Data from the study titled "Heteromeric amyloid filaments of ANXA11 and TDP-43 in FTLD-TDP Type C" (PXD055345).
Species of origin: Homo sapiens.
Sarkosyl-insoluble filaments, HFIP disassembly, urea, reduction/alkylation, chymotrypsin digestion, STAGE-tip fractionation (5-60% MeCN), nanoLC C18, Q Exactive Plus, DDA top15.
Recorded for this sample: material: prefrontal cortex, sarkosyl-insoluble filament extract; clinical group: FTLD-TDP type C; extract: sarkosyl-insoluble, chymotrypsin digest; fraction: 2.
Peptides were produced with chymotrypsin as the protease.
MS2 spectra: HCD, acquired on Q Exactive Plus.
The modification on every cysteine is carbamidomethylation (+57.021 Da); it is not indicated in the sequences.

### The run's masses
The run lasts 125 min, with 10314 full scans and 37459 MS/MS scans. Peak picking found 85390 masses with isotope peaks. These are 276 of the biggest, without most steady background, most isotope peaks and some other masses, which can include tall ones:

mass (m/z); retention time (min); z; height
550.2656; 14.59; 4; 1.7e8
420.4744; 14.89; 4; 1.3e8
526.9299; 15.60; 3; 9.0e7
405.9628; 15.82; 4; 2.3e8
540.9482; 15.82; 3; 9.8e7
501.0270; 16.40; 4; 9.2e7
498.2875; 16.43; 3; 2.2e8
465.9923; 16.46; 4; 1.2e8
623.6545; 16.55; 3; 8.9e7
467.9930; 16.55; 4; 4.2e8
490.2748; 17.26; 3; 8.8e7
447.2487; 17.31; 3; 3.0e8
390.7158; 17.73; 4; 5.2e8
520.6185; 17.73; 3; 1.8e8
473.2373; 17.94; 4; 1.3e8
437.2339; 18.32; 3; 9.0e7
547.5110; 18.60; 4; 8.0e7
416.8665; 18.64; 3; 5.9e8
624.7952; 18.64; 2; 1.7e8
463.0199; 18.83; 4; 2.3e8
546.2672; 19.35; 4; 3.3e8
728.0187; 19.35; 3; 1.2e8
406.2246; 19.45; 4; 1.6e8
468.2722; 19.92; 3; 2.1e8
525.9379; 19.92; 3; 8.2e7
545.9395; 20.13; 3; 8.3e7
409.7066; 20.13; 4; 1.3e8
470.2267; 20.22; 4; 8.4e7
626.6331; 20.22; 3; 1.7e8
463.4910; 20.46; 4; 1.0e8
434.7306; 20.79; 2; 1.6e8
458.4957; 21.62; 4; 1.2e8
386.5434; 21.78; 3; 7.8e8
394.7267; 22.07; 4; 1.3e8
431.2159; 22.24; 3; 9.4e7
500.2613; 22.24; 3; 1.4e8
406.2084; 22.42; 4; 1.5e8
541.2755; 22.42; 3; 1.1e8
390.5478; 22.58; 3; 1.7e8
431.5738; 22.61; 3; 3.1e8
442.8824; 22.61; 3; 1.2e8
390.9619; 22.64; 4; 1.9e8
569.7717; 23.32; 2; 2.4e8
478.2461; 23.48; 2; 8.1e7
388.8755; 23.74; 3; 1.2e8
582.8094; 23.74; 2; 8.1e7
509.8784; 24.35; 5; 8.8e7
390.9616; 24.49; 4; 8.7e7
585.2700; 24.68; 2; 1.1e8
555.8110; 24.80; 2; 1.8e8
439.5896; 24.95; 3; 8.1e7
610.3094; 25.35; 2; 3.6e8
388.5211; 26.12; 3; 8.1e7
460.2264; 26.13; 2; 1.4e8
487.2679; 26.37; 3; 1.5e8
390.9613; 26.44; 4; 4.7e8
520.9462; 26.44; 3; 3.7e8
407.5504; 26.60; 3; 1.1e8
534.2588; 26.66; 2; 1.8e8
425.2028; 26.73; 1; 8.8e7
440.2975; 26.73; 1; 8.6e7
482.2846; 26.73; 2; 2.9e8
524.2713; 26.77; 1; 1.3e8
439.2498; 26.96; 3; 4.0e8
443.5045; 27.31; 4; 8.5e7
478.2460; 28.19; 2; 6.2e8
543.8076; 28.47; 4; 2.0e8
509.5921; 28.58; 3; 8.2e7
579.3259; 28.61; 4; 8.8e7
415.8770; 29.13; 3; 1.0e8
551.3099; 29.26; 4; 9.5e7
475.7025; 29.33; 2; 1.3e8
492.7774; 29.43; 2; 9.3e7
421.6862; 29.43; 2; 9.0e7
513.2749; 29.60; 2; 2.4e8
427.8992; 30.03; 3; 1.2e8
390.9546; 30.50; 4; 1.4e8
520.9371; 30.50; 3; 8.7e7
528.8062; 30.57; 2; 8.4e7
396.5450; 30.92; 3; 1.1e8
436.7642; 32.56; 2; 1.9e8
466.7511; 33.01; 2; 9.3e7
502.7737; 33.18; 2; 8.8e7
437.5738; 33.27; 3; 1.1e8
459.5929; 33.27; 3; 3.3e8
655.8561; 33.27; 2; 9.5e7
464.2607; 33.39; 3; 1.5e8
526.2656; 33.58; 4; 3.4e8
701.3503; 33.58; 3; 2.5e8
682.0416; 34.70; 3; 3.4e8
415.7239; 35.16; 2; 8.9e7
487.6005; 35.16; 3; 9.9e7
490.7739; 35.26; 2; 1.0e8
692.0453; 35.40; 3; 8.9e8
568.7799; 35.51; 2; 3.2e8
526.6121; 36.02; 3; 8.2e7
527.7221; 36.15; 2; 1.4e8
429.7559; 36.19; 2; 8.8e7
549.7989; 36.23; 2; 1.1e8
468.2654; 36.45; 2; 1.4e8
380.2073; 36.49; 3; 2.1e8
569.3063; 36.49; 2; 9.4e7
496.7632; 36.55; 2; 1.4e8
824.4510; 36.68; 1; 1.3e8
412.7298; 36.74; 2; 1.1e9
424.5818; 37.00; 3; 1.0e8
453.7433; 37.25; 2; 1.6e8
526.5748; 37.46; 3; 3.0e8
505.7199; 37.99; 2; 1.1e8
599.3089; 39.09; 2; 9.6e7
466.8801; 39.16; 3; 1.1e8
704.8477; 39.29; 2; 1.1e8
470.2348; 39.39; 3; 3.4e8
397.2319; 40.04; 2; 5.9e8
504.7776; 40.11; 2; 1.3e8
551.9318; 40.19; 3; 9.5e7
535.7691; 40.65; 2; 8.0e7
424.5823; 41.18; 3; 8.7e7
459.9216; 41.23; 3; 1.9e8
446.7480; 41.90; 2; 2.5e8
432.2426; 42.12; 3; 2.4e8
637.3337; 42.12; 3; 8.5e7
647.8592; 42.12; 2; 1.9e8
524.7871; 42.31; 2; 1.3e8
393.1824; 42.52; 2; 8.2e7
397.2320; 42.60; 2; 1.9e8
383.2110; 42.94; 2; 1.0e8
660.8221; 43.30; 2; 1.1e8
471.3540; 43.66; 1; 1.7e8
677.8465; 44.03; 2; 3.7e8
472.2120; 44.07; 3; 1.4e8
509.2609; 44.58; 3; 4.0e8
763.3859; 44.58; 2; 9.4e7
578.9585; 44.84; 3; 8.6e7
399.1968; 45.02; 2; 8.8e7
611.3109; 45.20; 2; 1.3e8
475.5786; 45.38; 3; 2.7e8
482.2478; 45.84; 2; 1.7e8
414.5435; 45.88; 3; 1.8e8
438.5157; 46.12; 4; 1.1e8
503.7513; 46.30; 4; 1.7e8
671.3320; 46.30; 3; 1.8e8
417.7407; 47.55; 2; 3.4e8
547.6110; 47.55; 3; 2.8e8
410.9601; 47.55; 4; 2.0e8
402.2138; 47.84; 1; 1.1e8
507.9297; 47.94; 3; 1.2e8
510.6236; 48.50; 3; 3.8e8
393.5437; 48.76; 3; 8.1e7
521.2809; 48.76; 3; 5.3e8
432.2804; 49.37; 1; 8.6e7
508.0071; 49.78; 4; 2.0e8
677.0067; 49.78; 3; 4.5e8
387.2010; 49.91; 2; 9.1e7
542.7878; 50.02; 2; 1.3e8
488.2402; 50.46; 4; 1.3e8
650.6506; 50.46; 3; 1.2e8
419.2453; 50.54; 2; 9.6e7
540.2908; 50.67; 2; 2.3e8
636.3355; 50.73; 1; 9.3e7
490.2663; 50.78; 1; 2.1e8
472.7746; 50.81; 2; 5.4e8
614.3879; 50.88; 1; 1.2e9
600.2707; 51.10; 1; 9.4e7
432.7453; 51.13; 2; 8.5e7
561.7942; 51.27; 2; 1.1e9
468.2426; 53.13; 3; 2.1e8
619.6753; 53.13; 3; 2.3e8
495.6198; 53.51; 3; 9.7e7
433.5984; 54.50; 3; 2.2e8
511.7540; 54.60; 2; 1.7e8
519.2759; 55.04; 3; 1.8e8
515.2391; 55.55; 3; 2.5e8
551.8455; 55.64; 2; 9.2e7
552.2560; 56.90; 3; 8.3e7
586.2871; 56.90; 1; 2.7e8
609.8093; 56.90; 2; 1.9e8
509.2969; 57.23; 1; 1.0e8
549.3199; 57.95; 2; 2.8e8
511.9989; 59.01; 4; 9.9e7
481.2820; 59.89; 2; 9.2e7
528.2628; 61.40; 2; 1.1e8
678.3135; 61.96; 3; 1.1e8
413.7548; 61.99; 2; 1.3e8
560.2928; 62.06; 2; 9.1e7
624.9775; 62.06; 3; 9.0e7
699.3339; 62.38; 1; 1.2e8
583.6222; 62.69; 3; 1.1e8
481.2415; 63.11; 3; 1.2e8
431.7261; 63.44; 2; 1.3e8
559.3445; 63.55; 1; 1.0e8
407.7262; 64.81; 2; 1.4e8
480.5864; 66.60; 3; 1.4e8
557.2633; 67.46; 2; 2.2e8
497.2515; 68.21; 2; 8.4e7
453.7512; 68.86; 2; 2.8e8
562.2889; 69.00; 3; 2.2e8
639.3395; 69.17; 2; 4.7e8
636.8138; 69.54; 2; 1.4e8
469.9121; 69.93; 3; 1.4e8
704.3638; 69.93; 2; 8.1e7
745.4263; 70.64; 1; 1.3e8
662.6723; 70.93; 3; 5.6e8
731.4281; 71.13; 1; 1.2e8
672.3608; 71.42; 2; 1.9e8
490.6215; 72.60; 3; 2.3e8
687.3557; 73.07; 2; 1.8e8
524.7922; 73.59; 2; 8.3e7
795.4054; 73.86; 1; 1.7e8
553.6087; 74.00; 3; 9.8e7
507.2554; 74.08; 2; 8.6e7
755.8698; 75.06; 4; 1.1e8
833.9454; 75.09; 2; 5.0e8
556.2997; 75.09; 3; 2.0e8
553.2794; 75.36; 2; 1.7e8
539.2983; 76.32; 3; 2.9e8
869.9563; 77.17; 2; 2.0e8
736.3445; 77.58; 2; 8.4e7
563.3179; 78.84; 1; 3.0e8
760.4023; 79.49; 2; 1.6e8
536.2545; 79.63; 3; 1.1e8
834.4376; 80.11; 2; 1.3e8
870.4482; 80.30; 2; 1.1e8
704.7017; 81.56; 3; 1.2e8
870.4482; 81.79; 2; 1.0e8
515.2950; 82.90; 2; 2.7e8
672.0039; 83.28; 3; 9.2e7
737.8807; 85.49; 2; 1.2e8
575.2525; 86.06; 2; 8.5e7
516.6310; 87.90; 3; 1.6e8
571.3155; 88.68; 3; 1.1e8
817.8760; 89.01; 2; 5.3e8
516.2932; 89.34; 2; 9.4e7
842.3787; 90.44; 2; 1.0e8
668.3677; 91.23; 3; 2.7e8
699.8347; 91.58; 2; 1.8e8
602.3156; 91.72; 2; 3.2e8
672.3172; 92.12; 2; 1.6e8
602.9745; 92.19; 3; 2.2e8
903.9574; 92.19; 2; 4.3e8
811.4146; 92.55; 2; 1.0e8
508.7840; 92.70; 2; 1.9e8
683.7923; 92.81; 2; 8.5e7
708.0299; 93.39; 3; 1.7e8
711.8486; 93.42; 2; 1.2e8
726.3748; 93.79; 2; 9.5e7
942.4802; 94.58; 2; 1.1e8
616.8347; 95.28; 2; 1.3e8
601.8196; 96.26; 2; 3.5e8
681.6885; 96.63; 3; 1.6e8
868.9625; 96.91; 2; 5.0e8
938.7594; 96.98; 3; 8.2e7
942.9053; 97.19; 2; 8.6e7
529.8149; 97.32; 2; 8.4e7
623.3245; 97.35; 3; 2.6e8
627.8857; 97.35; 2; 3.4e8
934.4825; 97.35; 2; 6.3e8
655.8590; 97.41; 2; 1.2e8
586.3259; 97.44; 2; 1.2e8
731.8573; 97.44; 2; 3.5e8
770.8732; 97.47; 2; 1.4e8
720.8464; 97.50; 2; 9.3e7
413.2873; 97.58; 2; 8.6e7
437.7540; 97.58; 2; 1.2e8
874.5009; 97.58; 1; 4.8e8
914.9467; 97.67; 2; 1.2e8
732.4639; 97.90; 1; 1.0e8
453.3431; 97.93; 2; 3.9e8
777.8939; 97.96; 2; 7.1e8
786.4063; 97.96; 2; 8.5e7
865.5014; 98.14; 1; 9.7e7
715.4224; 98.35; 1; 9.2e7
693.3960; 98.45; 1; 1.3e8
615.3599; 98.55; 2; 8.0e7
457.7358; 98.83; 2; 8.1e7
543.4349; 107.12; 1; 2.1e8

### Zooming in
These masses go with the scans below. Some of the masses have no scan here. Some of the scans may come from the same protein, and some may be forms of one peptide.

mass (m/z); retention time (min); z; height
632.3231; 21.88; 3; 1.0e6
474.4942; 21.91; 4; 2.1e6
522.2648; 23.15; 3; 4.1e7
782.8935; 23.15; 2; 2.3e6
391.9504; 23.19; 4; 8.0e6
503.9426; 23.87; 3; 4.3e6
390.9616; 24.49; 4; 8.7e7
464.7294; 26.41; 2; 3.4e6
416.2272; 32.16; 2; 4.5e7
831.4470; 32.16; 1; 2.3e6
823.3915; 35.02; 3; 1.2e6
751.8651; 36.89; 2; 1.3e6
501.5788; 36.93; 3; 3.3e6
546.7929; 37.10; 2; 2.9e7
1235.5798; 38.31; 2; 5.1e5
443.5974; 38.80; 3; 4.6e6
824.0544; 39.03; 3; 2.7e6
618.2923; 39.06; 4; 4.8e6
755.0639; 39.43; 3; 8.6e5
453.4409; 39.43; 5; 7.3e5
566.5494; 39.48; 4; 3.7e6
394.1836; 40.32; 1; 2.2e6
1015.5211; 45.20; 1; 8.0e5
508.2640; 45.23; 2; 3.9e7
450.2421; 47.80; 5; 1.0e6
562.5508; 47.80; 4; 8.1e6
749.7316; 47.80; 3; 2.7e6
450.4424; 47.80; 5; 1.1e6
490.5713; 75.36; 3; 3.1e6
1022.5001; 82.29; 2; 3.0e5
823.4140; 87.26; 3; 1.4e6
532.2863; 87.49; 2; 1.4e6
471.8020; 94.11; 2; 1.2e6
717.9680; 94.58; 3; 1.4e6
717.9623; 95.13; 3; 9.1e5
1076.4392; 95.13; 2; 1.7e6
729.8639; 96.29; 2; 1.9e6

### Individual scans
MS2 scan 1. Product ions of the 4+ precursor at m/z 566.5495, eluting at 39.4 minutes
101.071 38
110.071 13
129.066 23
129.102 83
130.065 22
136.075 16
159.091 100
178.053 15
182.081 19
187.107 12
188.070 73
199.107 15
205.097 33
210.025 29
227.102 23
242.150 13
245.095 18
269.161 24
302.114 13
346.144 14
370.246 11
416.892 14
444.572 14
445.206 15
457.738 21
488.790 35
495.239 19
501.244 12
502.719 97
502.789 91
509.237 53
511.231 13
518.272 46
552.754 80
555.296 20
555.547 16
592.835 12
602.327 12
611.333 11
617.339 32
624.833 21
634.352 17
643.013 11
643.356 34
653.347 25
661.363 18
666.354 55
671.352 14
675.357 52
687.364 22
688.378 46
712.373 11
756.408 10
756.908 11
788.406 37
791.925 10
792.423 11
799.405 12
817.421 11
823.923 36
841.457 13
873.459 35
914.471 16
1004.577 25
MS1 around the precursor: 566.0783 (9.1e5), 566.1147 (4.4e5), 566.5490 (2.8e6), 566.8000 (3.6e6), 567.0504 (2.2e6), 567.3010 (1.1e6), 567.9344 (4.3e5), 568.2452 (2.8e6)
Leading candidate: GAIVRQKNHPM[+15.9949]TPEAVKANW [confident, 99%]
From: Peroxisomal multifunctional enzyme type 2 (HSD17B4, P51659)
Fragment matches: 101.07 a2, 110.07 immonium H, 129.07 b2, 159.09 immonium W, 199.11 int TP, 205.10 y1, 227.10 int PE, 242.15 b3, 245.10 int PM[+15.9949], 302.11 y2-17, 346.14 int PM[+15.9949]T, 370.25 int AVKA, 416.89 b11(3+), 457.74 y8(2+), 501.24 y4-17, 502.79 b9(2+), 518.27 y4, 617.34 y5, 624.83 b11(2+), 666.35 b12-18(2+), 671.35 y6-17, 675.36 b12(2+), 688.38 y6, 712.37 y18(3+), 788.41 b14(2+), 799.41 y7-18, 817.42 y7, 823.92 b15(2+), 873.46 b16(2+), 914.47 y8, 1004.58 b9

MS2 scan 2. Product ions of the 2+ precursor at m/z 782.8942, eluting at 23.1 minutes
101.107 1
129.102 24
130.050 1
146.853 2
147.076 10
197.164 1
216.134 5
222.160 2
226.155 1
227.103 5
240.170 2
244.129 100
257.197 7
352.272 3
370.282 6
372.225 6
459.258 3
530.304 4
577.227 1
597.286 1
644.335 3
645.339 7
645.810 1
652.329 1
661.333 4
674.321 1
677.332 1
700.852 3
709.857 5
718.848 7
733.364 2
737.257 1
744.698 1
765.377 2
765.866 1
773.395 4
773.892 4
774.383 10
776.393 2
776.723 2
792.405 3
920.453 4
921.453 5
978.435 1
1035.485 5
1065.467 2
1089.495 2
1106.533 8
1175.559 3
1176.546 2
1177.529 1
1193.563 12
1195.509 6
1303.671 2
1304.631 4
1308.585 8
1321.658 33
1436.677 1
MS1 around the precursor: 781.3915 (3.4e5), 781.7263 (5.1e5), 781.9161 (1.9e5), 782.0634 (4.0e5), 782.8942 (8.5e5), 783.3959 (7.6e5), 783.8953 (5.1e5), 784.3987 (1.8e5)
Leading candidate: KKICDFENASKPQ [confident, 99%]
From: Peroxisomal multifunctional enzyme type 2 (HSD17B4, P51659)
Fragment matches: 101.11 a1, 130.05 y1-17, 147.08 y1, 216.13 int SK, 226.16 int KP, 227.10 y2-17, 240.17 b2-17, 244.13 y2, 257.20 b2, 352.27 b3-18, 370.28 b3, 372.23 y3, 459.26 y4, 530.30 b4, 597.29 b10(2+), 644.34 y6, 645.34 b5, 652.33 b11-18(2+), 661.33 b11(2+), 700.85 b12-18(2+), 709.86 b12(2+), 718.85 y12(2+), 773.89 parent-18(2+), 774.38 parent-17(2+), 792.41 b6, 920.45 y8, 921.45 b7, 1035.49 b8, 1089.50 b9-17, 1106.53 b9, 1175.56 b10-18, 1176.55 b10-17, 1193.56 b10, 1195.51 y10, 1304.63 b11-17, 1308.59 y11, 1321.66 b11, 1436.68 y12

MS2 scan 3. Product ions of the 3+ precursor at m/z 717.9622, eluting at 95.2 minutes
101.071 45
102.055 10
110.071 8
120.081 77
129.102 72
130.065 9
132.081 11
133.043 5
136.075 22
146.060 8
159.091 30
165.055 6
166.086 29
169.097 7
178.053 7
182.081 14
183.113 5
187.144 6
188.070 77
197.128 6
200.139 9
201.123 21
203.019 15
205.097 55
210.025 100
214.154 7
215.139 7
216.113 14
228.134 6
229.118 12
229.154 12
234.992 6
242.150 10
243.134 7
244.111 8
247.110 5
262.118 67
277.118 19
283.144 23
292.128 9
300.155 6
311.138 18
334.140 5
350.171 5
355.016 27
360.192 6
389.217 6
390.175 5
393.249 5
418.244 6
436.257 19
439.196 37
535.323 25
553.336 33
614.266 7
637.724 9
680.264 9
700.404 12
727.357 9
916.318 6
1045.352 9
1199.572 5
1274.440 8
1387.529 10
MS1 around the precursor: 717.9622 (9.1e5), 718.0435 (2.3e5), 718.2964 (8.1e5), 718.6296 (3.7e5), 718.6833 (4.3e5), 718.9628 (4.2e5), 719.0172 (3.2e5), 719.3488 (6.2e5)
Leading candidate: LCHESCEEN[+0.9840]GGLFEVGAGW [fairly confident, 85%]
From: Peroxisomal multifunctional enzyme type 2 (HSD17B4, P51659)
Fragment matches: 102.06 immonium E, 110.07 immonium H, 120.08 immonium F, 133.04 immonium C(cam), 159.09 immonium W, 205.10 y1, 228.13 int GGL, 262.12 y2, 390.18 y4, 637.72 b11(2+), 680.26 y18(3+), 916.32 b7, 1274.44 b11, 1387.53 b12

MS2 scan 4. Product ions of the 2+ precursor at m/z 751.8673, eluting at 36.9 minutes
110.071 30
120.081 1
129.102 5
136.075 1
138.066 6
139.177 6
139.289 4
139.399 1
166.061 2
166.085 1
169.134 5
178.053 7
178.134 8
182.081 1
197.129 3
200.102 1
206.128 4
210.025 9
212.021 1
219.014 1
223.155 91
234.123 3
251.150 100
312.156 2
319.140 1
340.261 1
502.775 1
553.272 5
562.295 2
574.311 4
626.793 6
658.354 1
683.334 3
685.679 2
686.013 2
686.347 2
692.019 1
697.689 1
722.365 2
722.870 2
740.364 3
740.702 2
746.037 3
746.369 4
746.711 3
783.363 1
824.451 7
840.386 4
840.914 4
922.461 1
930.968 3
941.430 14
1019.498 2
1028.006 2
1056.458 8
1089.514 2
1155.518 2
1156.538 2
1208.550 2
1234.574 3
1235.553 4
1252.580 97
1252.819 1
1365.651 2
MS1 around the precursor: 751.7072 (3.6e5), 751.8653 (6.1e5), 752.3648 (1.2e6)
Leading candidate: HLPVDTGTENRTY [confident, 99%]
From: Protein FAM168A (FAM168A, Q92567)
Fragment matches: 110.07 immonium H, 136.08 immonium Y, 169.13 int PV-28, 182.08 y1, 197.13 int PV, 223.16 a2, 251.15 b2, 312.16 int PVD, 553.27 y4, 562.30 b5, 626.79 y11(2+), 683.33 y12(2+), 783.36 y6, 840.39 y7, 941.43 y8, 1056.46 y9, 1155.52 y10, 1234.57 y11-18, 1235.55 y11-17, 1252.58 y11, 1365.65 y12

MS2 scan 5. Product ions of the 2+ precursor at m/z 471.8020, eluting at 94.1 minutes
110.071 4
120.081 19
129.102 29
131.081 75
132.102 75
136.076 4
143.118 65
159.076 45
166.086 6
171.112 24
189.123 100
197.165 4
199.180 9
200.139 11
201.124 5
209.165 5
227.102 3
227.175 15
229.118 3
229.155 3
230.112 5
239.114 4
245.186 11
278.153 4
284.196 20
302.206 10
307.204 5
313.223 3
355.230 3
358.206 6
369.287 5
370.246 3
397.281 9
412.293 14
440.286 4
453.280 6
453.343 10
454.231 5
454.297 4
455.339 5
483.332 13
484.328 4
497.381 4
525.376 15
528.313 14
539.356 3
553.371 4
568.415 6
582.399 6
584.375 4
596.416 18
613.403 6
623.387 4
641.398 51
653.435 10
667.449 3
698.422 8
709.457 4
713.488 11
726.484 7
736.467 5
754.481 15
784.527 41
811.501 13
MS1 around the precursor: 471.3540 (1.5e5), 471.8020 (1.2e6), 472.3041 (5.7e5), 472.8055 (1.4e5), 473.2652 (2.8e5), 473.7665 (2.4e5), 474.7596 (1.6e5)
Leading candidate: SAAKLGLLGL [confident, 99%]
From: Peroxisomal multifunctional enzyme type 2 (HSD17B4, P51659)
Fragment matches: 131.08 a2, 132.10 y1, 159.08 b2, 171.11 y2-18, 189.12 y2, 199.18 int LL-28, 200.14 int AK, 227.18 int LL, 230.11 b3, 284.20 y3-18, 302.21 y3, 313.22 int AKL, 358.21 b4, 370.25 int AKLG, 397.28 y4-18, 412.29 int KLGL, 453.28 b5-18, 528.31 b6, 613.40 a7, 623.39 b7-18, 641.40 b7, 713.49 y7, 726.48 a8, 736.47 b8-18, 754.48 b8, 784.53 y8, 811.50 b9

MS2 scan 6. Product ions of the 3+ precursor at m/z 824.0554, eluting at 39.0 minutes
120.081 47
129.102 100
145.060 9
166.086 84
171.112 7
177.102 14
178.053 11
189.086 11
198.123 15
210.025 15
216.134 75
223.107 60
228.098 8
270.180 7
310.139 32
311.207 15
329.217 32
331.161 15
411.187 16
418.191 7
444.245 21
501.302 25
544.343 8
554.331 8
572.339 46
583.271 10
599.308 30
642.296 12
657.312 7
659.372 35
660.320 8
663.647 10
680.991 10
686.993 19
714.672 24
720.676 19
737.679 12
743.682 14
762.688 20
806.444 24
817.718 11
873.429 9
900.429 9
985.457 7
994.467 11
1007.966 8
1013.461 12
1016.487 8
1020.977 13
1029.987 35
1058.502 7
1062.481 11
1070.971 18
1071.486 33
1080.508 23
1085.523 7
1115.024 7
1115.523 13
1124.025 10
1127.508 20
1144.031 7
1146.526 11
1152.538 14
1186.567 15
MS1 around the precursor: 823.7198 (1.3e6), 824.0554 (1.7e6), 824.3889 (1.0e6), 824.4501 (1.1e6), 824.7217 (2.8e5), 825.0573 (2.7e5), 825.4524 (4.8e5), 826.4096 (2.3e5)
Leading candidate: SKIDSEGGVSAN[+0.9840]HTSRATSTATSGF at M+1 [fairly confident, 90%]
From: Peroxisomal multifunctional enzyme type 2 (HSD17B4, P51659)
Fragment matches: 120.08 immonium F, 145.06 int SG, 166.09 y1, 189.09 int TS, 198.12 b2-18, 216.13 b2, 223.11 y2, 310.14 y3, 311.21 b3-18, 329.22 b3, 411.19 y4, 444.25 b4, 583.27 y6, 642.30 b13(2+), 660.32 b6, 817.72 parent-18(3+), 873.43 b9, 900.43 b18(2+), 985.46 b20-18(2+), 994.47 b20(2+), 1013.46 y21(2+), 1020.98 b21-18(2+), 1029.99 b21(2+), 1070.97 y22(2+), 1080.51 b22(2+), 1085.52 y11, 1115.02 b23-18(2+), 1115.52 b23-18(2+) M+1, 1124.03 b23(2+), 1127.51 y23(2+), 1144.03 b24-17(2+), 1146.53 b12, 1152.54 b24(2+), 1186.57 y12

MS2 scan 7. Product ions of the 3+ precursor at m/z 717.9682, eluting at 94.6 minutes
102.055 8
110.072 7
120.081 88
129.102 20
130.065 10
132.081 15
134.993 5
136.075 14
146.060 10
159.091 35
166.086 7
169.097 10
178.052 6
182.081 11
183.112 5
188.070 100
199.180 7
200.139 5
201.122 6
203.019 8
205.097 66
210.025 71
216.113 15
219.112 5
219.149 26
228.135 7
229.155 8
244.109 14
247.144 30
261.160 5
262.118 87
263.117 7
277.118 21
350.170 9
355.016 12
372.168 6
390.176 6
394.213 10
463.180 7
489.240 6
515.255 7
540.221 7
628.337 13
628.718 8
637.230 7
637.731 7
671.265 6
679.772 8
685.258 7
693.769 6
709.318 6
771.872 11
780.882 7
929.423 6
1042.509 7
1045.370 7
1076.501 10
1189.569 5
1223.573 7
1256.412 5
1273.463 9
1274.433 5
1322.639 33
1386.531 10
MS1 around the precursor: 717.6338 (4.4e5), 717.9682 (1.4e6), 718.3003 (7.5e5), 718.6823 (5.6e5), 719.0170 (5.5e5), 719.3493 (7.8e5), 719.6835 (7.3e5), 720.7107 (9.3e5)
Leading candidate: LCHESCEENGGLFEVGAGW at M+1 [fairly confident, 90%]
From: Peroxisomal multifunctional enzyme type 2 (HSD17B4, P51659)
Fragment matches: 102.06 immonium E, 110.07 immonium H, 120.08 immonium F, 159.09 immonium W, 205.10 y1, 228.14 int GGL, 244.11 y2-18, 262.12 y2, 372.17 y4-18, 390.18 y4, 489.24 y5, 540.22 b4, 628.72 b11-17(2+), 637.23 b11(2+), 637.73 b11(2+) M+1, 685.26 b12-17(2+), 693.77 b12(2+), 1045.37 b8, 1256.41 b11-17, 1273.46 b11, 1386.53 b12

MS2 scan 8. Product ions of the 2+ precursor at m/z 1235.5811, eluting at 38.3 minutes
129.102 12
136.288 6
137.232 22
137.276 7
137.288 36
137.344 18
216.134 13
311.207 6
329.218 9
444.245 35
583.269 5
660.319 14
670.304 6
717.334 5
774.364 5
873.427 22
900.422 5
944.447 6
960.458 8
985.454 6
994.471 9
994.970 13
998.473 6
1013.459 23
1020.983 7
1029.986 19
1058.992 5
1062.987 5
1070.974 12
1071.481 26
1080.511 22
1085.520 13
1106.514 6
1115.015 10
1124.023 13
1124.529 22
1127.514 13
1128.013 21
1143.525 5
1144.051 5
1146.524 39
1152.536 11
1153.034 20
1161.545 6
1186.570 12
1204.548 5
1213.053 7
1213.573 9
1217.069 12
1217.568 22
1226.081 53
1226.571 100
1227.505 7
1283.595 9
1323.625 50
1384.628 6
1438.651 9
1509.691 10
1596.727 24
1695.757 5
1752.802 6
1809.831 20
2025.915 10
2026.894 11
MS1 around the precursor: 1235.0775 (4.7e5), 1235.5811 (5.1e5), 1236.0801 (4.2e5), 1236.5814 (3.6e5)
Leading candidate: SKIDSEGGVSAN[+0.9840]HTSRATSTATSGF at M+1 [fairly confident, 90%]
From: Peroxisomal multifunctional enzyme type 2 (HSD17B4, P51659)
Fragment matches: 216.13 b2, 311.21 b3-18, 329.22 b3, 444.25 b4, 583.27 y6, 660.32 b6, 670.30 y7, 717.33 b7, 774.36 b8, 873.43 b9, 900.42 b18(2+), 960.46 b10, 985.45 b20-18(2+), 994.47 b20(2+), 994.97 b20(2+) M+1, 1013.46 y21(2+), 1020.98 b21-18(2+), 1029.99 b21(2+), 1070.97 y22(2+), 1071.48 y22(2+) M+1, 1080.51 b22(2+), 1085.52 y11, 1115.02 b23-18(2+), 1124.02 b23(2+), 1124.53 b23(2+) M+1, 1127.51 y23(2+), 1128.01 y23(2+) M+1, 1143.53 b24-18(2+), 1146.52 b12, 1152.54 b24(2+), 1153.03 b24(2+) M+1, 1186.57 y12, 1226.08 parent-18(2+), 1226.57 parent-17(2+), 1283.60 b13, 1323.63 y13, 1384.63 b14, 1438.65 y14, 1509.69 y15, 1596.73 y16, 1752.80 y18, 1809.83 y19, 2025.92 y21

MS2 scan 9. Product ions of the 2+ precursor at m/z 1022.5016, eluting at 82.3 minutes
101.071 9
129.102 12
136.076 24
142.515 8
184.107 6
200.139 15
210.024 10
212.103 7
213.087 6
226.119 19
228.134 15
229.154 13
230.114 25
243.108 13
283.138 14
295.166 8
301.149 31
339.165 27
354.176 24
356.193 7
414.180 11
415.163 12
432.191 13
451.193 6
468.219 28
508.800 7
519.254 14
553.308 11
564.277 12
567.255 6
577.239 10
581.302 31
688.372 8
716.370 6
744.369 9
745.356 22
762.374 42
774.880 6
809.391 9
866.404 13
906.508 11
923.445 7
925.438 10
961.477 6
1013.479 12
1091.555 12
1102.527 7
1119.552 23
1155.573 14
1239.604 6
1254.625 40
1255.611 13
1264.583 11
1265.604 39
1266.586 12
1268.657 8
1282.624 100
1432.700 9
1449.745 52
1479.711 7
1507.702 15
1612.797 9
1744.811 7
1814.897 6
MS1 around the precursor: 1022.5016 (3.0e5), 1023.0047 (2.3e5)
Leading candidate: QTAMYPIRSAYPQQNLY [confident, 99%]
From: Protein FAM168A (FAM168A, Q92567)
Fragment matches: 101.07 a1, 136.08 immonium Y, 200.14 int NL-28, 212.10 b2-18, 213.09 b2-17, 226.12 int PQ, 228.13 int NL, 230.11 b2, 243.11 int QN, 283.14 b3-18, 295.17 y2, 301.15 b3, 354.18 int PQQ, 356.19 int QNL, 414.18 b4-18, 415.16 b4-17, 432.19 b4, 468.22 int PQQN, 519.25 y4-18, 577.24 b5-18, 581.30 int PQQNL, 688.37 int PIRSAY, 716.37 y12-18(2+), 745.36 y6-17, 762.37 y6, 809.39 b14-18(2+), 866.40 b15-18(2+), 923.45 b16-17(2+), 925.44 y7, 961.48 b8, 1013.48 parent-18(2+), 1102.53 b10-17, 1119.55 b10, 1239.60 y10, 1254.63 a11, 1265.60 b11-17, 1282.62 b11, 1432.70 y12-17, 1449.75 y12, 1612.80 y13, 1814.90 y15

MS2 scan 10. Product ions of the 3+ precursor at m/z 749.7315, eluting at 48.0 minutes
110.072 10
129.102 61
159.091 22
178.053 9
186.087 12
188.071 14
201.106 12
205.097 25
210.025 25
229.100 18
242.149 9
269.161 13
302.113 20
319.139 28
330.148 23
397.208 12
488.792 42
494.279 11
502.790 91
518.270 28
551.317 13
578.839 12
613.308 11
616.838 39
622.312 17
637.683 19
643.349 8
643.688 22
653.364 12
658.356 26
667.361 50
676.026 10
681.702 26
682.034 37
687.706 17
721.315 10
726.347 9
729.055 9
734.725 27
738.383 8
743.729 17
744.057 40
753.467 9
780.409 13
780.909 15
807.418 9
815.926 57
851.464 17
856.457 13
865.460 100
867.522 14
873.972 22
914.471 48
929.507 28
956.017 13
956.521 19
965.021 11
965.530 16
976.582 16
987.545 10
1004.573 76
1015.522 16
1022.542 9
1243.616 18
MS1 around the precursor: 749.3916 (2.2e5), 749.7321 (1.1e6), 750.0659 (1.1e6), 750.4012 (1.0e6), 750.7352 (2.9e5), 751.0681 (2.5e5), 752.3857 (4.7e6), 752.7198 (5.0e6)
Compared with scan 1, this peptide measures about 16.00 Da lighter. Recurring here: that scan's b3, b9, b9(2+), y1, y4 and y8. Shifted by that mass, divided by the ion's charge: that scan's b11(2+) to 616.84, b12(2+) to 667.36, b14(2+) to 780.41, b15(2+) to 815.93, b16(2+) to 865.46.
Leading candidate: GAIVRQKNHPMTPEAVKANW [confident, 99%]
From: Peroxisomal multifunctional enzyme type 2 (HSD17B4, P51659)
Fragment matches: 110.07 immonium H, 159.09 immonium W, 186.09 int AN, 201.11 int PM-28, 205.10 y1, 229.10 int PM, 242.15 b3, 302.11 y2-17, 319.14 y2, 330.15 int PMT, 397.21 int PEAV, 494.28 b9-17(2+), 502.79 b9(2+), 518.27 y4, 551.32 b10(2+), 613.31 y11-18(2+), 616.84 b11(2+), 622.31 y11(2+), 658.36 b12-18(2+), 667.36 b12(2+), 743.73 parent-18(3+), 744.06 parent-17(3+), 753.47 b7, 780.41 b14(2+), 780.91 b14(2+) M+1, 807.42 b15-17(2+), 815.93 b15(2+), 856.46 b16-18(2+), 865.46 b16(2+), 867.52 b8, 914.47 y8, 929.51 b17(2+), 956.02 b18-18(2+), 956.52 b18-17(2+), 965.02 b18(2+), 965.53 b18(2+) M+1, 976.58 a9, 987.55 b9-17, 1004.57 b9, 1015.52 y9, 1243.62 y11

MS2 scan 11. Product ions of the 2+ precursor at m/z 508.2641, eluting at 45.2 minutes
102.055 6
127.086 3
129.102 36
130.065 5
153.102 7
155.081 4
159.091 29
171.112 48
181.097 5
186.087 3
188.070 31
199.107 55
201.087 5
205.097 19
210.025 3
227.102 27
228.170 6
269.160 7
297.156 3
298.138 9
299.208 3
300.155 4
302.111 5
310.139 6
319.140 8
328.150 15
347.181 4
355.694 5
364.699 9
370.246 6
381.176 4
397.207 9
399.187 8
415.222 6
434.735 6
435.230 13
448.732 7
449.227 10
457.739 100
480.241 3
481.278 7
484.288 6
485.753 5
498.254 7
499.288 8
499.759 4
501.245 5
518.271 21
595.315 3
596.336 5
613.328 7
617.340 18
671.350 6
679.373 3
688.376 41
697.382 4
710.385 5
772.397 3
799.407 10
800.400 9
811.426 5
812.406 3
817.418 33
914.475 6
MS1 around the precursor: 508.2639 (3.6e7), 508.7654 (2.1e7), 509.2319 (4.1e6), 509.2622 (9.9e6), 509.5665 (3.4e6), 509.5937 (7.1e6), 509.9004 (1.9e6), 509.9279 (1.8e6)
Against scan 10, this peptide measures about 1231.66 Da lighter. Shared peaks include scan 10's y1, y2, y4 and y8.
Leading candidate: TPEAVKANW [confident, 99%]
From: Peroxisomal multifunctional enzyme type 2 (HSD17B4, P51659)
Fragment matches: 102.06 immonium E, 159.09 immonium W, 171.11 a2, 181.10 b2-18, 186.09 int AN, 199.11 b2, 201.09 int EA, 205.10 y1, 227.10 int PE, 228.17 int VK, 298.14 int PEA, 299.21 int AVK, 300.16 a3, 302.11 y2-17, 310.14 b3-18, 319.14 y2, 328.15 b3, 370.25 int AVKA, 381.18 b4-18, 397.21 int PEAV, 399.19 b4, 448.73 y8-18(2+), 449.23 y8-17(2+), 457.74 y8(2+), 480.24 b5-18, 498.25 b5, 501.25 y4-17, 518.27 y4, 596.34 int PEAVKA, 617.34 y5, 671.35 y6-17, 679.37 b7-18, 688.38 y6, 697.38 b7, 799.41 y7-18, 811.43 b8, 817.42 y7, 914.48 y8

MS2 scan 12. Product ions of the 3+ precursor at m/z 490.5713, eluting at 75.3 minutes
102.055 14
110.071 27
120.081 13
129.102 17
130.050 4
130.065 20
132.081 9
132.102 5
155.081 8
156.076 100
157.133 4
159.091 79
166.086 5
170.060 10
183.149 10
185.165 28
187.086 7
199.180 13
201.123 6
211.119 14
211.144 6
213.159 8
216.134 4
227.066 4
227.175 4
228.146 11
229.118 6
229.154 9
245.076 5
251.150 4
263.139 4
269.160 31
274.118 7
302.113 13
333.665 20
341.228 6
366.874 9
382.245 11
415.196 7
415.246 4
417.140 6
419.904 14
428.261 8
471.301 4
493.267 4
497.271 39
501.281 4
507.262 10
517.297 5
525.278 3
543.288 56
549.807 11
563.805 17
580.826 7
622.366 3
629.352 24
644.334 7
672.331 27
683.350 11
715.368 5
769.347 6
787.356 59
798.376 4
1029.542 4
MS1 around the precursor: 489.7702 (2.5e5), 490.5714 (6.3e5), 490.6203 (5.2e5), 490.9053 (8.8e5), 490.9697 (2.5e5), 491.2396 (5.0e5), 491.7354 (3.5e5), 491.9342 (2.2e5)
Leading candidate: ARISDEDWDIIH [confident, 99%]
From: Peroxisomal multifunctional enzyme type 2 (HSD17B4, P51659)
Fragment matches: 102.06 immonium E, 110.07 immonium H, 156.08 y1, 159.09 immonium W, 199.18 int II-28, 201.12 int IS, 211.12 b2-17, 227.07 int DE-18, 227.18 int II, 228.15 b2, 229.12 int DI, 245.08 int DE, 251.15 y2-18, 263.14 b5-18(2+), 269.16 y2, 274.12 int DW-28, 302.11 int DW, 341.23 b3, 382.25 y3, 415.20 int WDI, 417.14 int DWD, 428.26 b4, 497.27 y4, 525.28 b5-18, 543.29 b5, 644.33 a6, 672.33 b6, 683.35 y5, 769.35 b7-18, 787.36 b7, 798.38 y6

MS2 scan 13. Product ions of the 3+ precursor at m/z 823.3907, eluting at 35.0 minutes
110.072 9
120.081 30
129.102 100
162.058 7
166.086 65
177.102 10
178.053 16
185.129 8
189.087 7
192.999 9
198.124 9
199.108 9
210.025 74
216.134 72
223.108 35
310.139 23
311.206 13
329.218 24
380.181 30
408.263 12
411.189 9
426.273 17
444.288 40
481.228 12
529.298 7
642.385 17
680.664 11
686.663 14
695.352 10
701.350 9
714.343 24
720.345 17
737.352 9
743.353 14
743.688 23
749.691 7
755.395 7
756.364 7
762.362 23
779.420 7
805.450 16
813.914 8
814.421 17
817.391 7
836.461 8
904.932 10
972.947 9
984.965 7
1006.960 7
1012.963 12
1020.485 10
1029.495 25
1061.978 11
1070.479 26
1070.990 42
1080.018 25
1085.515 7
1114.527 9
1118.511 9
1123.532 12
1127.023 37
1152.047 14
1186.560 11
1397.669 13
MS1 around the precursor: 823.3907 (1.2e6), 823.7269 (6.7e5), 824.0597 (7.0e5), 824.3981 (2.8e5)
Leading candidate: SKIDSEGGVSANHTSRATSTATSGF [fairly confident, 90%]
From: Peroxisomal multifunctional enzyme type 2 (HSD17B4, P51659)
Fragment matches: 110.07 immonium H, 120.08 immonium F, 166.09 y1, 189.09 int TS, 198.12 b2-18, 199.11 b2-17, 216.13 b2, 223.11 y2, 310.14 y3, 311.21 b3-18, 329.22 b3, 411.19 y4, 817.39 parent-18(3+), 904.93 y19(2+), 984.97 b20-18(2+), 1012.96 y21(2+), 1020.49 b21-18(2+), 1029.50 b21(2+), 1070.48 y22(2+), 1070.99 y22(2+) M+1, 1080.02 b22(2+), 1085.52 y11, 1114.53 b23-18(2+), 1118.51 y23-17(2+), 1123.53 b23(2+), 1127.02 y23(2+), 1152.05 b24(2+), 1186.56 y12

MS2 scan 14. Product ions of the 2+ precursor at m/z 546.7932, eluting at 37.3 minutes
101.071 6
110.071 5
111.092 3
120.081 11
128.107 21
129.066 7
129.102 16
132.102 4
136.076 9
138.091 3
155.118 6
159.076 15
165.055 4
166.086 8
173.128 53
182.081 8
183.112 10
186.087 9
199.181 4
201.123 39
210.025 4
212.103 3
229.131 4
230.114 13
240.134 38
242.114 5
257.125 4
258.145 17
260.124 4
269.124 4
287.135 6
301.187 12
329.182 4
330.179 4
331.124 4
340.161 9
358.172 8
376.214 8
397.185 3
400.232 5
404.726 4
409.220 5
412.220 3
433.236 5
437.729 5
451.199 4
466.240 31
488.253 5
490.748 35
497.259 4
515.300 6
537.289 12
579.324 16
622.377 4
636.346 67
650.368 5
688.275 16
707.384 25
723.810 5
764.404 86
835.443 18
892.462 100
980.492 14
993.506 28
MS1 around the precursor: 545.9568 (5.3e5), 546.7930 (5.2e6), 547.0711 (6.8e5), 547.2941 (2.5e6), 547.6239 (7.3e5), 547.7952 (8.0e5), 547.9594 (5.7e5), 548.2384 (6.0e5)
Leading candidate: VTGAGAGLGRAY [confident, 99%]
From: Peroxisomal multifunctional enzyme type 2 (HSD17B4, P51659)
Fragment matches: 101.07 int GA-28, 129.07 int GA, 136.08 immonium Y, 159.08 int TG, 173.13 a2, 182.08 y1, 183.11 b2-18, 186.09 int GAG, 201.12 b2, 212.10 int TGA-18, 230.11 int TGA, 240.13 b3-18, 257.13 int GAGA, 258.15 b3, 287.14 int TGAG, 301.19 a4, 329.18 b4, 409.22 y3, 412.22 b10-17(2+), 466.24 y4, 488.25 y11-18(2+), 497.26 y11(2+), 579.32 y5, 636.35 y6, 707.38 y7, 764.40 y8, 835.44 y9, 892.46 y10, 993.51 y11

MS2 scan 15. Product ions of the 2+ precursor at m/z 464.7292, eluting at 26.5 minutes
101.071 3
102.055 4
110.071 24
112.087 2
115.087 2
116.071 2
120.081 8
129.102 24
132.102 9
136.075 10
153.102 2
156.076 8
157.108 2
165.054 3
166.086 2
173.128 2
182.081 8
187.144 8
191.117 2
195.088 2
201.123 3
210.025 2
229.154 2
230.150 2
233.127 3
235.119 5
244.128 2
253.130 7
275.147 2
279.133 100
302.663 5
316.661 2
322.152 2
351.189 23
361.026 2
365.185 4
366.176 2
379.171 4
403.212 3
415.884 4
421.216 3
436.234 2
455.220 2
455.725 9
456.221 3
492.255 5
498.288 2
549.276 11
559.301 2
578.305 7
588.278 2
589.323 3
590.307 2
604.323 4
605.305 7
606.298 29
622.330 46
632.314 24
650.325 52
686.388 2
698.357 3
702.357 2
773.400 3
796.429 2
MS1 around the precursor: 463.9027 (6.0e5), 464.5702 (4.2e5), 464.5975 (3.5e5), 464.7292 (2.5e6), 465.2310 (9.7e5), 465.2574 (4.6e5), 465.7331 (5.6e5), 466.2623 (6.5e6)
Leading candidate: RYTAGTPY [fairly confident, 95%]
From: Protein FAM168A (FAM168A, Q92567)
Fragment matches: 112.09 immonium R-17, 136.08 immonium Y, 182.08 y1, 279.13 y2, 316.66 b6-18(2+), 365.19 b7-18(2+), 403.21 b3-18, 421.22 b3, 455.73 parent-18(2+), 492.26 b4, 549.28 b5, 622.33 a6, 632.31 b6-18, 650.33 b6

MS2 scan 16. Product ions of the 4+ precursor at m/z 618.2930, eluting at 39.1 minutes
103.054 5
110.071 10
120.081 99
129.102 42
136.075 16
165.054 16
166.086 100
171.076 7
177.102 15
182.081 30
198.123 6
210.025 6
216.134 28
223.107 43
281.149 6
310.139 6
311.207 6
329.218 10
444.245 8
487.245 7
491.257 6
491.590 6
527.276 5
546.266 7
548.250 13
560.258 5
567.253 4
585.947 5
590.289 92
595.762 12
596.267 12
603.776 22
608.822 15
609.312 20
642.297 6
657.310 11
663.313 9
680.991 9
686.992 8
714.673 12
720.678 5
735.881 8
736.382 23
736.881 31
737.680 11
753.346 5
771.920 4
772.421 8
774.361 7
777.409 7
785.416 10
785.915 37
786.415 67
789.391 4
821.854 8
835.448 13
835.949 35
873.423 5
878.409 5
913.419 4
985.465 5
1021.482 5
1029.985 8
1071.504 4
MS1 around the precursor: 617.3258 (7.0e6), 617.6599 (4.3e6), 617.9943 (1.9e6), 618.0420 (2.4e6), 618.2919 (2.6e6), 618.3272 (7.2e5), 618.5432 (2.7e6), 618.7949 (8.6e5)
Leading candidate: SKIDSEGGVSAN[+0.9840]HTSRATSTATSGF at M+1 [fairly confident, 90%]
From: Peroxisomal multifunctional enzyme type 2 (HSD17B4, P51659)
Fragment matches: 110.07 immonium H, 120.08 immonium F, 166.09 y1, 198.12 b2-18, 216.13 b2, 223.11 y2, 310.14 y3, 311.21 b3-18, 329.22 b3, 444.25 b4, 642.30 b13(2+), 663.31 b20(3+), 686.99 b21(3+), 720.68 b22(3+), 753.35 y8-18, 774.36 b8, 873.42 b9, 985.47 b20-18(2+), 1029.99 b21(2+), 1071.50 b22-18(2+)

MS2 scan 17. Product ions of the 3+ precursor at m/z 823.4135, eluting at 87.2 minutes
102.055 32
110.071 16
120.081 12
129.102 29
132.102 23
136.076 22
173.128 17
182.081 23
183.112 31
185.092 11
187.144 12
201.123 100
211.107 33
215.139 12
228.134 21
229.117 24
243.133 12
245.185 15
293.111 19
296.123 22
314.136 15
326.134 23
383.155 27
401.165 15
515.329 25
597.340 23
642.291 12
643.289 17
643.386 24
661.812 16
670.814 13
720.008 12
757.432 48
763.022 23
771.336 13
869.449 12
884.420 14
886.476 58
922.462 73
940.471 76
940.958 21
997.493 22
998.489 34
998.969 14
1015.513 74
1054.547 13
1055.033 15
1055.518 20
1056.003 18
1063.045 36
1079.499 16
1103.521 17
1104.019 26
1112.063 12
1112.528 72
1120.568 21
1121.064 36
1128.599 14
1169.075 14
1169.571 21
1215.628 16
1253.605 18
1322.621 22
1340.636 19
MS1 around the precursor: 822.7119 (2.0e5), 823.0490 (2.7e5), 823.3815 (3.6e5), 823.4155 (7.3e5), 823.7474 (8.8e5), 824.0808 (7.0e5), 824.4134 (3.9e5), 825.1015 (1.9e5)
Leading candidate: EVDPTRLEPSESLEENQRNLL [confident, 99%]
From: Neurofibromin (NF1, P21359)
Fragment matches: 102.06 a1, 132.10 y1, 185.09 int PS, 201.12 a2, 211.11 b2-18, 215.14 int LE-28, 228.13 int NL, 229.12 b2, 243.13 int LE, 245.19 y2, 296.12 int DPT-18, 314.14 int DPT, 326.13 b3-18, 401.17 int PSES, 515.33 y4, 643.29 int PSESLE, 643.39 y5, 661.81 b12-18(2+), 670.81 b12(2+), 757.43 y6, 869.45 y7-17, 886.48 y7, 922.46 b8-18, 940.47 b8, 997.49 y8-18, 998.49 y8-17, 1015.51 y8, 1054.55 y18-17(2+), 1055.52 b18(2+), 1063.05 y18(2+), 1103.52 b19-18(2+), 1104.02 b19-17(2+), 1112.06 y19-17(2+), 1112.53 b19(2+), 1120.57 y19(2+), 1121.06 y19(2+) M+1, 1128.60 y9, 1169.08 b20(2+), 1169.57 b20(2+) M+1, 1215.63 y10, 1253.61 b11, 1322.62 b12-18, 1340.64 b12

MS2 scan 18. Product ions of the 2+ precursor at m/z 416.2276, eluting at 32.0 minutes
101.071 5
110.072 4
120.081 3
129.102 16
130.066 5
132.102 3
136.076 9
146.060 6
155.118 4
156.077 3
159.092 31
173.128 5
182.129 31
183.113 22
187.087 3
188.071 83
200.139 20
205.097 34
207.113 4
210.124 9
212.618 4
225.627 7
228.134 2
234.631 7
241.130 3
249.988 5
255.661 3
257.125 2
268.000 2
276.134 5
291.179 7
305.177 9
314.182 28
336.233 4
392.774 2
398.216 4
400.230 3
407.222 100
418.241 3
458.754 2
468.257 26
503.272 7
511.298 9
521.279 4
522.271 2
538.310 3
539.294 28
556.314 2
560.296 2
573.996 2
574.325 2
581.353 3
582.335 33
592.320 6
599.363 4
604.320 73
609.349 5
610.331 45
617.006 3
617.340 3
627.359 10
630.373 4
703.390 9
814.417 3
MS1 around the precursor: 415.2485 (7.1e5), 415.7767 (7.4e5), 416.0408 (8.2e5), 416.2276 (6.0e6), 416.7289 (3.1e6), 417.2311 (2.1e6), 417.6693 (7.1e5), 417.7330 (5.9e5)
Leading candidate: QVTRAAW [confident, 99%]
From: Peroxisomal multifunctional enzyme type 2 (HSD17B4, P51659)
Fragment matches: 101.07 a1, 159.09 immonium W, 187.09 y1-18, 200.14 a2, 205.10 y1, 210.12 b2-18, 228.13 b2, 234.63 b4-17(2+), 276.13 y2, 305.18 b6-18(2+), 314.18 b6(2+), 400.23 int TRAA, 407.22 parent-18(2+), 468.26 b4-17, 503.27 y4, 538.31 b5-18, 539.29 b5-17, 599.36 a6, 604.32 y5, 609.35 b6-18, 610.33 b6-17, 627.36 b6, 703.39 y6

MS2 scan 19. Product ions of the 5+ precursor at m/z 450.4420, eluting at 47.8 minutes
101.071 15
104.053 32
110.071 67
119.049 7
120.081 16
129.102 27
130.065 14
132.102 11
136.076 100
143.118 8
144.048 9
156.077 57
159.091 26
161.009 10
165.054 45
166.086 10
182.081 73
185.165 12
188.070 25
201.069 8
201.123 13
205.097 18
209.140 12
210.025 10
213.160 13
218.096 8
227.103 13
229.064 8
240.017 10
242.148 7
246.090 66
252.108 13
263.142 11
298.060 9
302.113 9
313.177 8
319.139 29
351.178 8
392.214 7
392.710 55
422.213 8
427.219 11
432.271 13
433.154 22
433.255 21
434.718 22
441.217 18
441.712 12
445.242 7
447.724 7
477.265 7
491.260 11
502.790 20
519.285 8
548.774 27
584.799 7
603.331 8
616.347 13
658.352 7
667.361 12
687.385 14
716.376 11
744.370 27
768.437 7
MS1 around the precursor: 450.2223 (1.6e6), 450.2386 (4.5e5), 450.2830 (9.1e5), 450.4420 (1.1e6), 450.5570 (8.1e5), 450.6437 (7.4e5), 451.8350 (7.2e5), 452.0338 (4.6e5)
Leading candidate: GAIVRQKNHPMTPEAVKANW at M+1 [fairly confident, 90%]
From: Peroxisomal multifunctional enzyme type 2 (HSD17B4, P51659)
Fragment matches: 101.07 a2, 104.05 immonium M, 110.07 immonium H, 159.09 immonium W, 205.10 y1, 242.15 b3, 302.11 y2-17, 319.14 y2, 445.24 b12(3+), 502.79 b9(2+), 658.35 b12-18(2+), 667.36 b12(2+)

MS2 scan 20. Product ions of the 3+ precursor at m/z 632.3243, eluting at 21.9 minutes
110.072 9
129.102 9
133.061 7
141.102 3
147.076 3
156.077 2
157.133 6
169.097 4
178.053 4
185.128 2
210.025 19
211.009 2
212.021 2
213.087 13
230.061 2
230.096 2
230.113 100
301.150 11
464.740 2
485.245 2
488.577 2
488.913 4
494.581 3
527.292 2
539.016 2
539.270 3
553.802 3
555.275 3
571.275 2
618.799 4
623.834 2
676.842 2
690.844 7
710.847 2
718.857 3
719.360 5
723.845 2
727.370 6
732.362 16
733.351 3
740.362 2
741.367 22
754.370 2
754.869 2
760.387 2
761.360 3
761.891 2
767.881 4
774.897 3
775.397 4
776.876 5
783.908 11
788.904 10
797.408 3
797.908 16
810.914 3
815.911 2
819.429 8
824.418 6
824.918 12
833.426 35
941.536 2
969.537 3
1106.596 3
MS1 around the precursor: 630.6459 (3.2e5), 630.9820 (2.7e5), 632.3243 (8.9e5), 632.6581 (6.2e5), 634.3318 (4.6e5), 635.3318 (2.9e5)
Leading candidate: AIEGRKSNIHCNTIAPN [confident, 99%]
From: Peroxisomal multifunctional enzyme type 2 (HSD17B4, P51659)
Fragment matches: 110.07 immonium H, 133.06 y1, 141.10 int AP-28, 157.13 a2, 169.10 int AP, 185.13 b2, 213.09 y2-17, 230.11 y2, 301.15 y3, 527.29 b5, 553.80 b10(2+), 690.84 b12(2+), 732.36 b13-18(2+), 741.37 b13(2+), 754.37 y13-17(2+), 754.87 y13-17(2+) M+1, 788.90 b14-18(2+), 797.91 b14(2+), 824.42 b15-18(2+), 824.92 b15-17(2+), 833.43 b15(2+), 969.54 b9, 1106.60 b10

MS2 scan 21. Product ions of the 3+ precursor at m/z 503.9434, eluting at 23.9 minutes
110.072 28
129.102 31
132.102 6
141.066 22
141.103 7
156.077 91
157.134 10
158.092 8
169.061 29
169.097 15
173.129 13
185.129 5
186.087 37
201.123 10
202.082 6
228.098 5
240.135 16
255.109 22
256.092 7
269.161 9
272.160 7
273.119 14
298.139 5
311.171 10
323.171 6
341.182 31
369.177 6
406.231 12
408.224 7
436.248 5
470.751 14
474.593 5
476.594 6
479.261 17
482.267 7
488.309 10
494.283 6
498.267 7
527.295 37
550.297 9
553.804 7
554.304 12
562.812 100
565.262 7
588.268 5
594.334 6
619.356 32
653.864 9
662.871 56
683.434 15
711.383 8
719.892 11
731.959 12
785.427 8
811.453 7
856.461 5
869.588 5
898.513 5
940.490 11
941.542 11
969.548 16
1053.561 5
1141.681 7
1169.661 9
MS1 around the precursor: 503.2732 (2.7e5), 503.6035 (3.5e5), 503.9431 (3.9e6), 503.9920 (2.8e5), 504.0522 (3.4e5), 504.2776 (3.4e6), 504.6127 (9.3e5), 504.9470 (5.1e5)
Leading candidate: ANSLAIEGRKSNIH [confident, 99%]
From: Peroxisomal multifunctional enzyme type 2 (HSD17B4, P51659)
Fragment matches: 110.07 immonium H, 156.08 y1, 157.13 int LA-28, 158.09 a2, 169.06 b2-17, 173.13 int SL-28, 185.13 int LA, 186.09 b2, 201.12 int SL, 202.08 int NS, 255.11 b3-18, 256.09 b3-17, 269.16 y2, 272.16 int SLA, 273.12 b3, 369.18 b4-17, 406.23 y7(2+), 470.75 y8(2+), 498.27 parent-17(3+), 527.30 y9(2+), 553.80 y10-18(2+), 554.30 y10-17(2+), 562.81 y10(2+), 619.36 y11(2+), 653.86 y12-18(2+), 662.87 y12(2+), 711.38 y13-17(2+), 719.89 y13(2+), 811.45 y7, 940.49 y8

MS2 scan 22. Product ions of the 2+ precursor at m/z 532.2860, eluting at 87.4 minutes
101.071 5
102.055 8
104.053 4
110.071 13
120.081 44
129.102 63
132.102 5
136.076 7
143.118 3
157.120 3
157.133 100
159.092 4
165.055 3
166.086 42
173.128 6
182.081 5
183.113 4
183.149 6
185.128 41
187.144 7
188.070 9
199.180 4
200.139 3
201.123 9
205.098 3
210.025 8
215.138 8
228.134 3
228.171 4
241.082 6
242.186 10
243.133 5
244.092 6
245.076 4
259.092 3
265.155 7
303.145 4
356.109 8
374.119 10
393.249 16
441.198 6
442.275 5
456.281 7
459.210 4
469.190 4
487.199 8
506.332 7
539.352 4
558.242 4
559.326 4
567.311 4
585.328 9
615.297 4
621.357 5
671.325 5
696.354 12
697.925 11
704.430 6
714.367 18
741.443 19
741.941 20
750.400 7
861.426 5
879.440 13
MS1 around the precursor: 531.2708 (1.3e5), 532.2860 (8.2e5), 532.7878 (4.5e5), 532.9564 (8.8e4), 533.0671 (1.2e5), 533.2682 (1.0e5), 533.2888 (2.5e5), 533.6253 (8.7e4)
Leading candidate: ALEEDLKVF [confident, 99%]
From: Neurofibromin (NF1, P21359)
Fragment matches: 102.06 immonium E, 120.08 immonium F, 157.13 a2, 166.09 y1, 185.13 b2, 215.14 int LE-28, 228.17 int KV, 241.08 int EE-18, 242.19 int LK, 243.13 int LE, 245.08 int ED, 259.09 int EE, 265.16 y2, 356.11 int EED-18, 374.12 int EED, 393.25 y3, 456.28 int DLKV, 506.33 y4, 558.24 b5, 621.36 y5, 671.33 b6, 750.40 y6, 861.43 y7-18, 879.44 y7

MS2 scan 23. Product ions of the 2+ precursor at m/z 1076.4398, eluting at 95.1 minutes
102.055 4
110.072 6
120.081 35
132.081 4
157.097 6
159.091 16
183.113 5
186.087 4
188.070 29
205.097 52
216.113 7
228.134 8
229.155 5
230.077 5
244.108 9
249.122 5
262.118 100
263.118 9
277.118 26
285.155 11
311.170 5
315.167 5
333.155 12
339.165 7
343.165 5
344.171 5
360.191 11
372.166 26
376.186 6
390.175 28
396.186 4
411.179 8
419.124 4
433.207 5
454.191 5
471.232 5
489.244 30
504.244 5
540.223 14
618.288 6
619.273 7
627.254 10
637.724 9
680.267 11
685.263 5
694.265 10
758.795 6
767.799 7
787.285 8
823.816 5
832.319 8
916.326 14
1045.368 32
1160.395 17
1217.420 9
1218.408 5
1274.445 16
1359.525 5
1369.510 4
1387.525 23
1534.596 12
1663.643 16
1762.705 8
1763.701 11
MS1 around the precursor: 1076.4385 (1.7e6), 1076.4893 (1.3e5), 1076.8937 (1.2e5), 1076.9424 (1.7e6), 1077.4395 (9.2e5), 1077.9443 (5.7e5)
The same neutral mass as scan 3, at another charge and at about the same time. Shared peaks include that scan's b7, b11, b11(2+), b12, y1, y2 and y4.
Leading candidate: LCHESCEEN[+0.9840]GGLFEVGAGW [confident, 99%]
From: Peroxisomal multifunctional enzyme type 2 (HSD17B4, P51659)
Fragment matches: 102.06 immonium E, 110.07 immonium H, 120.08 immonium F, 157.10 int VG, 159.09 immonium W, 186.09 int GAG, 205.10 y1, 228.13 int GGL, 230.08 int N[+0.9840]GG, 244.11 y2-18, 249.12 int FE-28, 262.12 y2, 277.12 int FE, 285.16 int VGAG, 333.16 y3, 372.17 y4-18, 376.19 int FEV, 390.18 y4, 411.18 b3, 419.12 int CEE, 433.21 int FEVG, 489.24 y5, 540.22 b4, 618.29 y6, 627.25 b5, 637.72 b11(2+), 685.26 b12-18(2+), 694.27 b12(2+), 758.80 b13-18(2+), 767.80 b13(2+), 787.29 b6, 823.82 b14-17(2+), 832.32 b14(2+), 916.33 b7, 1045.37 b8, 1160.40 b9, 1217.42 b10, 1274.45 b11, 1359.53 a12, 1369.51 b12-18, 1387.53 b12, 1534.60 b13, 1663.64 b14, 1762.71 b15, 1763.70 b15 M+1

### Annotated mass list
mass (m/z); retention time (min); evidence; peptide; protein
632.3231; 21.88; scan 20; AIEGRKSNIHCNTIAPN; HSD17B4
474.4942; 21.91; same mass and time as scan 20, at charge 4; AIEGRKSNIHCNTIAPN; HSD17B4
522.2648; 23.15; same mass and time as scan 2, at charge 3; KKICDFENASKPQ; HSD17B4
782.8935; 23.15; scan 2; KKICDFENASKPQ; HSD17B4
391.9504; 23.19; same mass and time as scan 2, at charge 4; KKICDFENASKPQ; HSD17B4
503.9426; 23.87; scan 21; ANSLAIEGRKSNIH; HSD17B4
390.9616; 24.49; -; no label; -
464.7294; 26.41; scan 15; RYTAGTPY; FAM168A
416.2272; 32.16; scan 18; QVTRAAW; HSD17B4
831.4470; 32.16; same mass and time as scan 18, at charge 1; QVTRAAW; HSD17B4
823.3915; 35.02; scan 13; SKIDSEGGVSANHTSRATSTATSGF; HSD17B4
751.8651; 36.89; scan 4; HLPVDTGTENRTY; FAM168A
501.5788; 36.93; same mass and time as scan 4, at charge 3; HLPVDTGTENRTY; FAM168A
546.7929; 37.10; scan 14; VTGAGAGLGRAY; HSD17B4
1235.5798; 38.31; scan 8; SKIDSEGGVSAN[+0.9840]HTSRATSTATSGF at M+1; HSD17B4
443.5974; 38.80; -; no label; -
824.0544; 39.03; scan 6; SKIDSEGGVSAN[+0.9840]HTSRATSTATSGF at M+1; HSD17B4
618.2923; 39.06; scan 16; SKIDSEGGVSAN[+0.9840]HTSRATSTATSGF at M+1; HSD17B4
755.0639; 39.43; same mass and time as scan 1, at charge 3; GAIVRQKNHPM[+15.9949]TPEAVKANW; HSD17B4
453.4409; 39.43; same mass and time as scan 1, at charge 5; GAIVRQKNHPM[+15.9949]TPEAVKANW; HSD17B4
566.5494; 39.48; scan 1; GAIVRQKNHPM[+15.9949]TPEAVKANW; HSD17B4
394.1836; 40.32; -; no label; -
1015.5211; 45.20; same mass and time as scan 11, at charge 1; TPEAVKANW; HSD17B4
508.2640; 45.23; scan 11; TPEAVKANW; HSD17B4
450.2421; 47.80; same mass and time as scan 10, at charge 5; GAIVRQKNHPMTPEAVKANW; HSD17B4
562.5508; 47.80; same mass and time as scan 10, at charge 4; GAIVRQKNHPMTPEAVKANW; HSD17B4
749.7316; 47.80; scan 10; GAIVRQKNHPMTPEAVKANW; HSD17B4
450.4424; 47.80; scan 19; GAIVRQKNHPMTPEAVKANW at M+1; HSD17B4
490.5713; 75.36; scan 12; ARISDEDWDIIH; HSD17B4
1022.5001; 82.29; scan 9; QTAMYPIRSAYPQQNLY; FAM168A
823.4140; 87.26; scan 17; EVDPTRLEPSESLEENQRNLL; NF1
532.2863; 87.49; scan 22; ALEEDLKVF; NF1
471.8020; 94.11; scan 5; SAAKLGLLGL; HSD17B4
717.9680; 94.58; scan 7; LCHESCEENGGLFEVGAGW at M+1; HSD17B4
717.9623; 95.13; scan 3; LCHESCEEN[+0.9840]GGLFEVGAGW; HSD17B4
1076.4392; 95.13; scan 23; LCHESCEEN[+0.9840]GGLFEVGAGW; HSD17B4
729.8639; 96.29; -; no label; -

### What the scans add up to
- Scans 1, 2, 3, 5, 6, 7, 8, 10, 11, 12, 13, 14, 16, 18, 19, 20, 21 and 23: 11 peptides of Peroxisomal multifunctional enzyme type 2 (HSD17B4, P51659). These scans cover residues 14-25, 109-120, 129-135, 165-195, 225-243, 254-286 and 300-324 of its 736 residues.
- Scans 4, 9 and 15: 3 peptides of Protein FAM168A (FAM168A, Q92567). These scans cover residues 82-94, 102-109 and 131-147 of its 244 residues.
- Scans 17 and 22: 2 peptides of Neurofibromin (NF1, P21359). These scans cover residues 1320-1340 and 1732-1740 of its 2839 residues.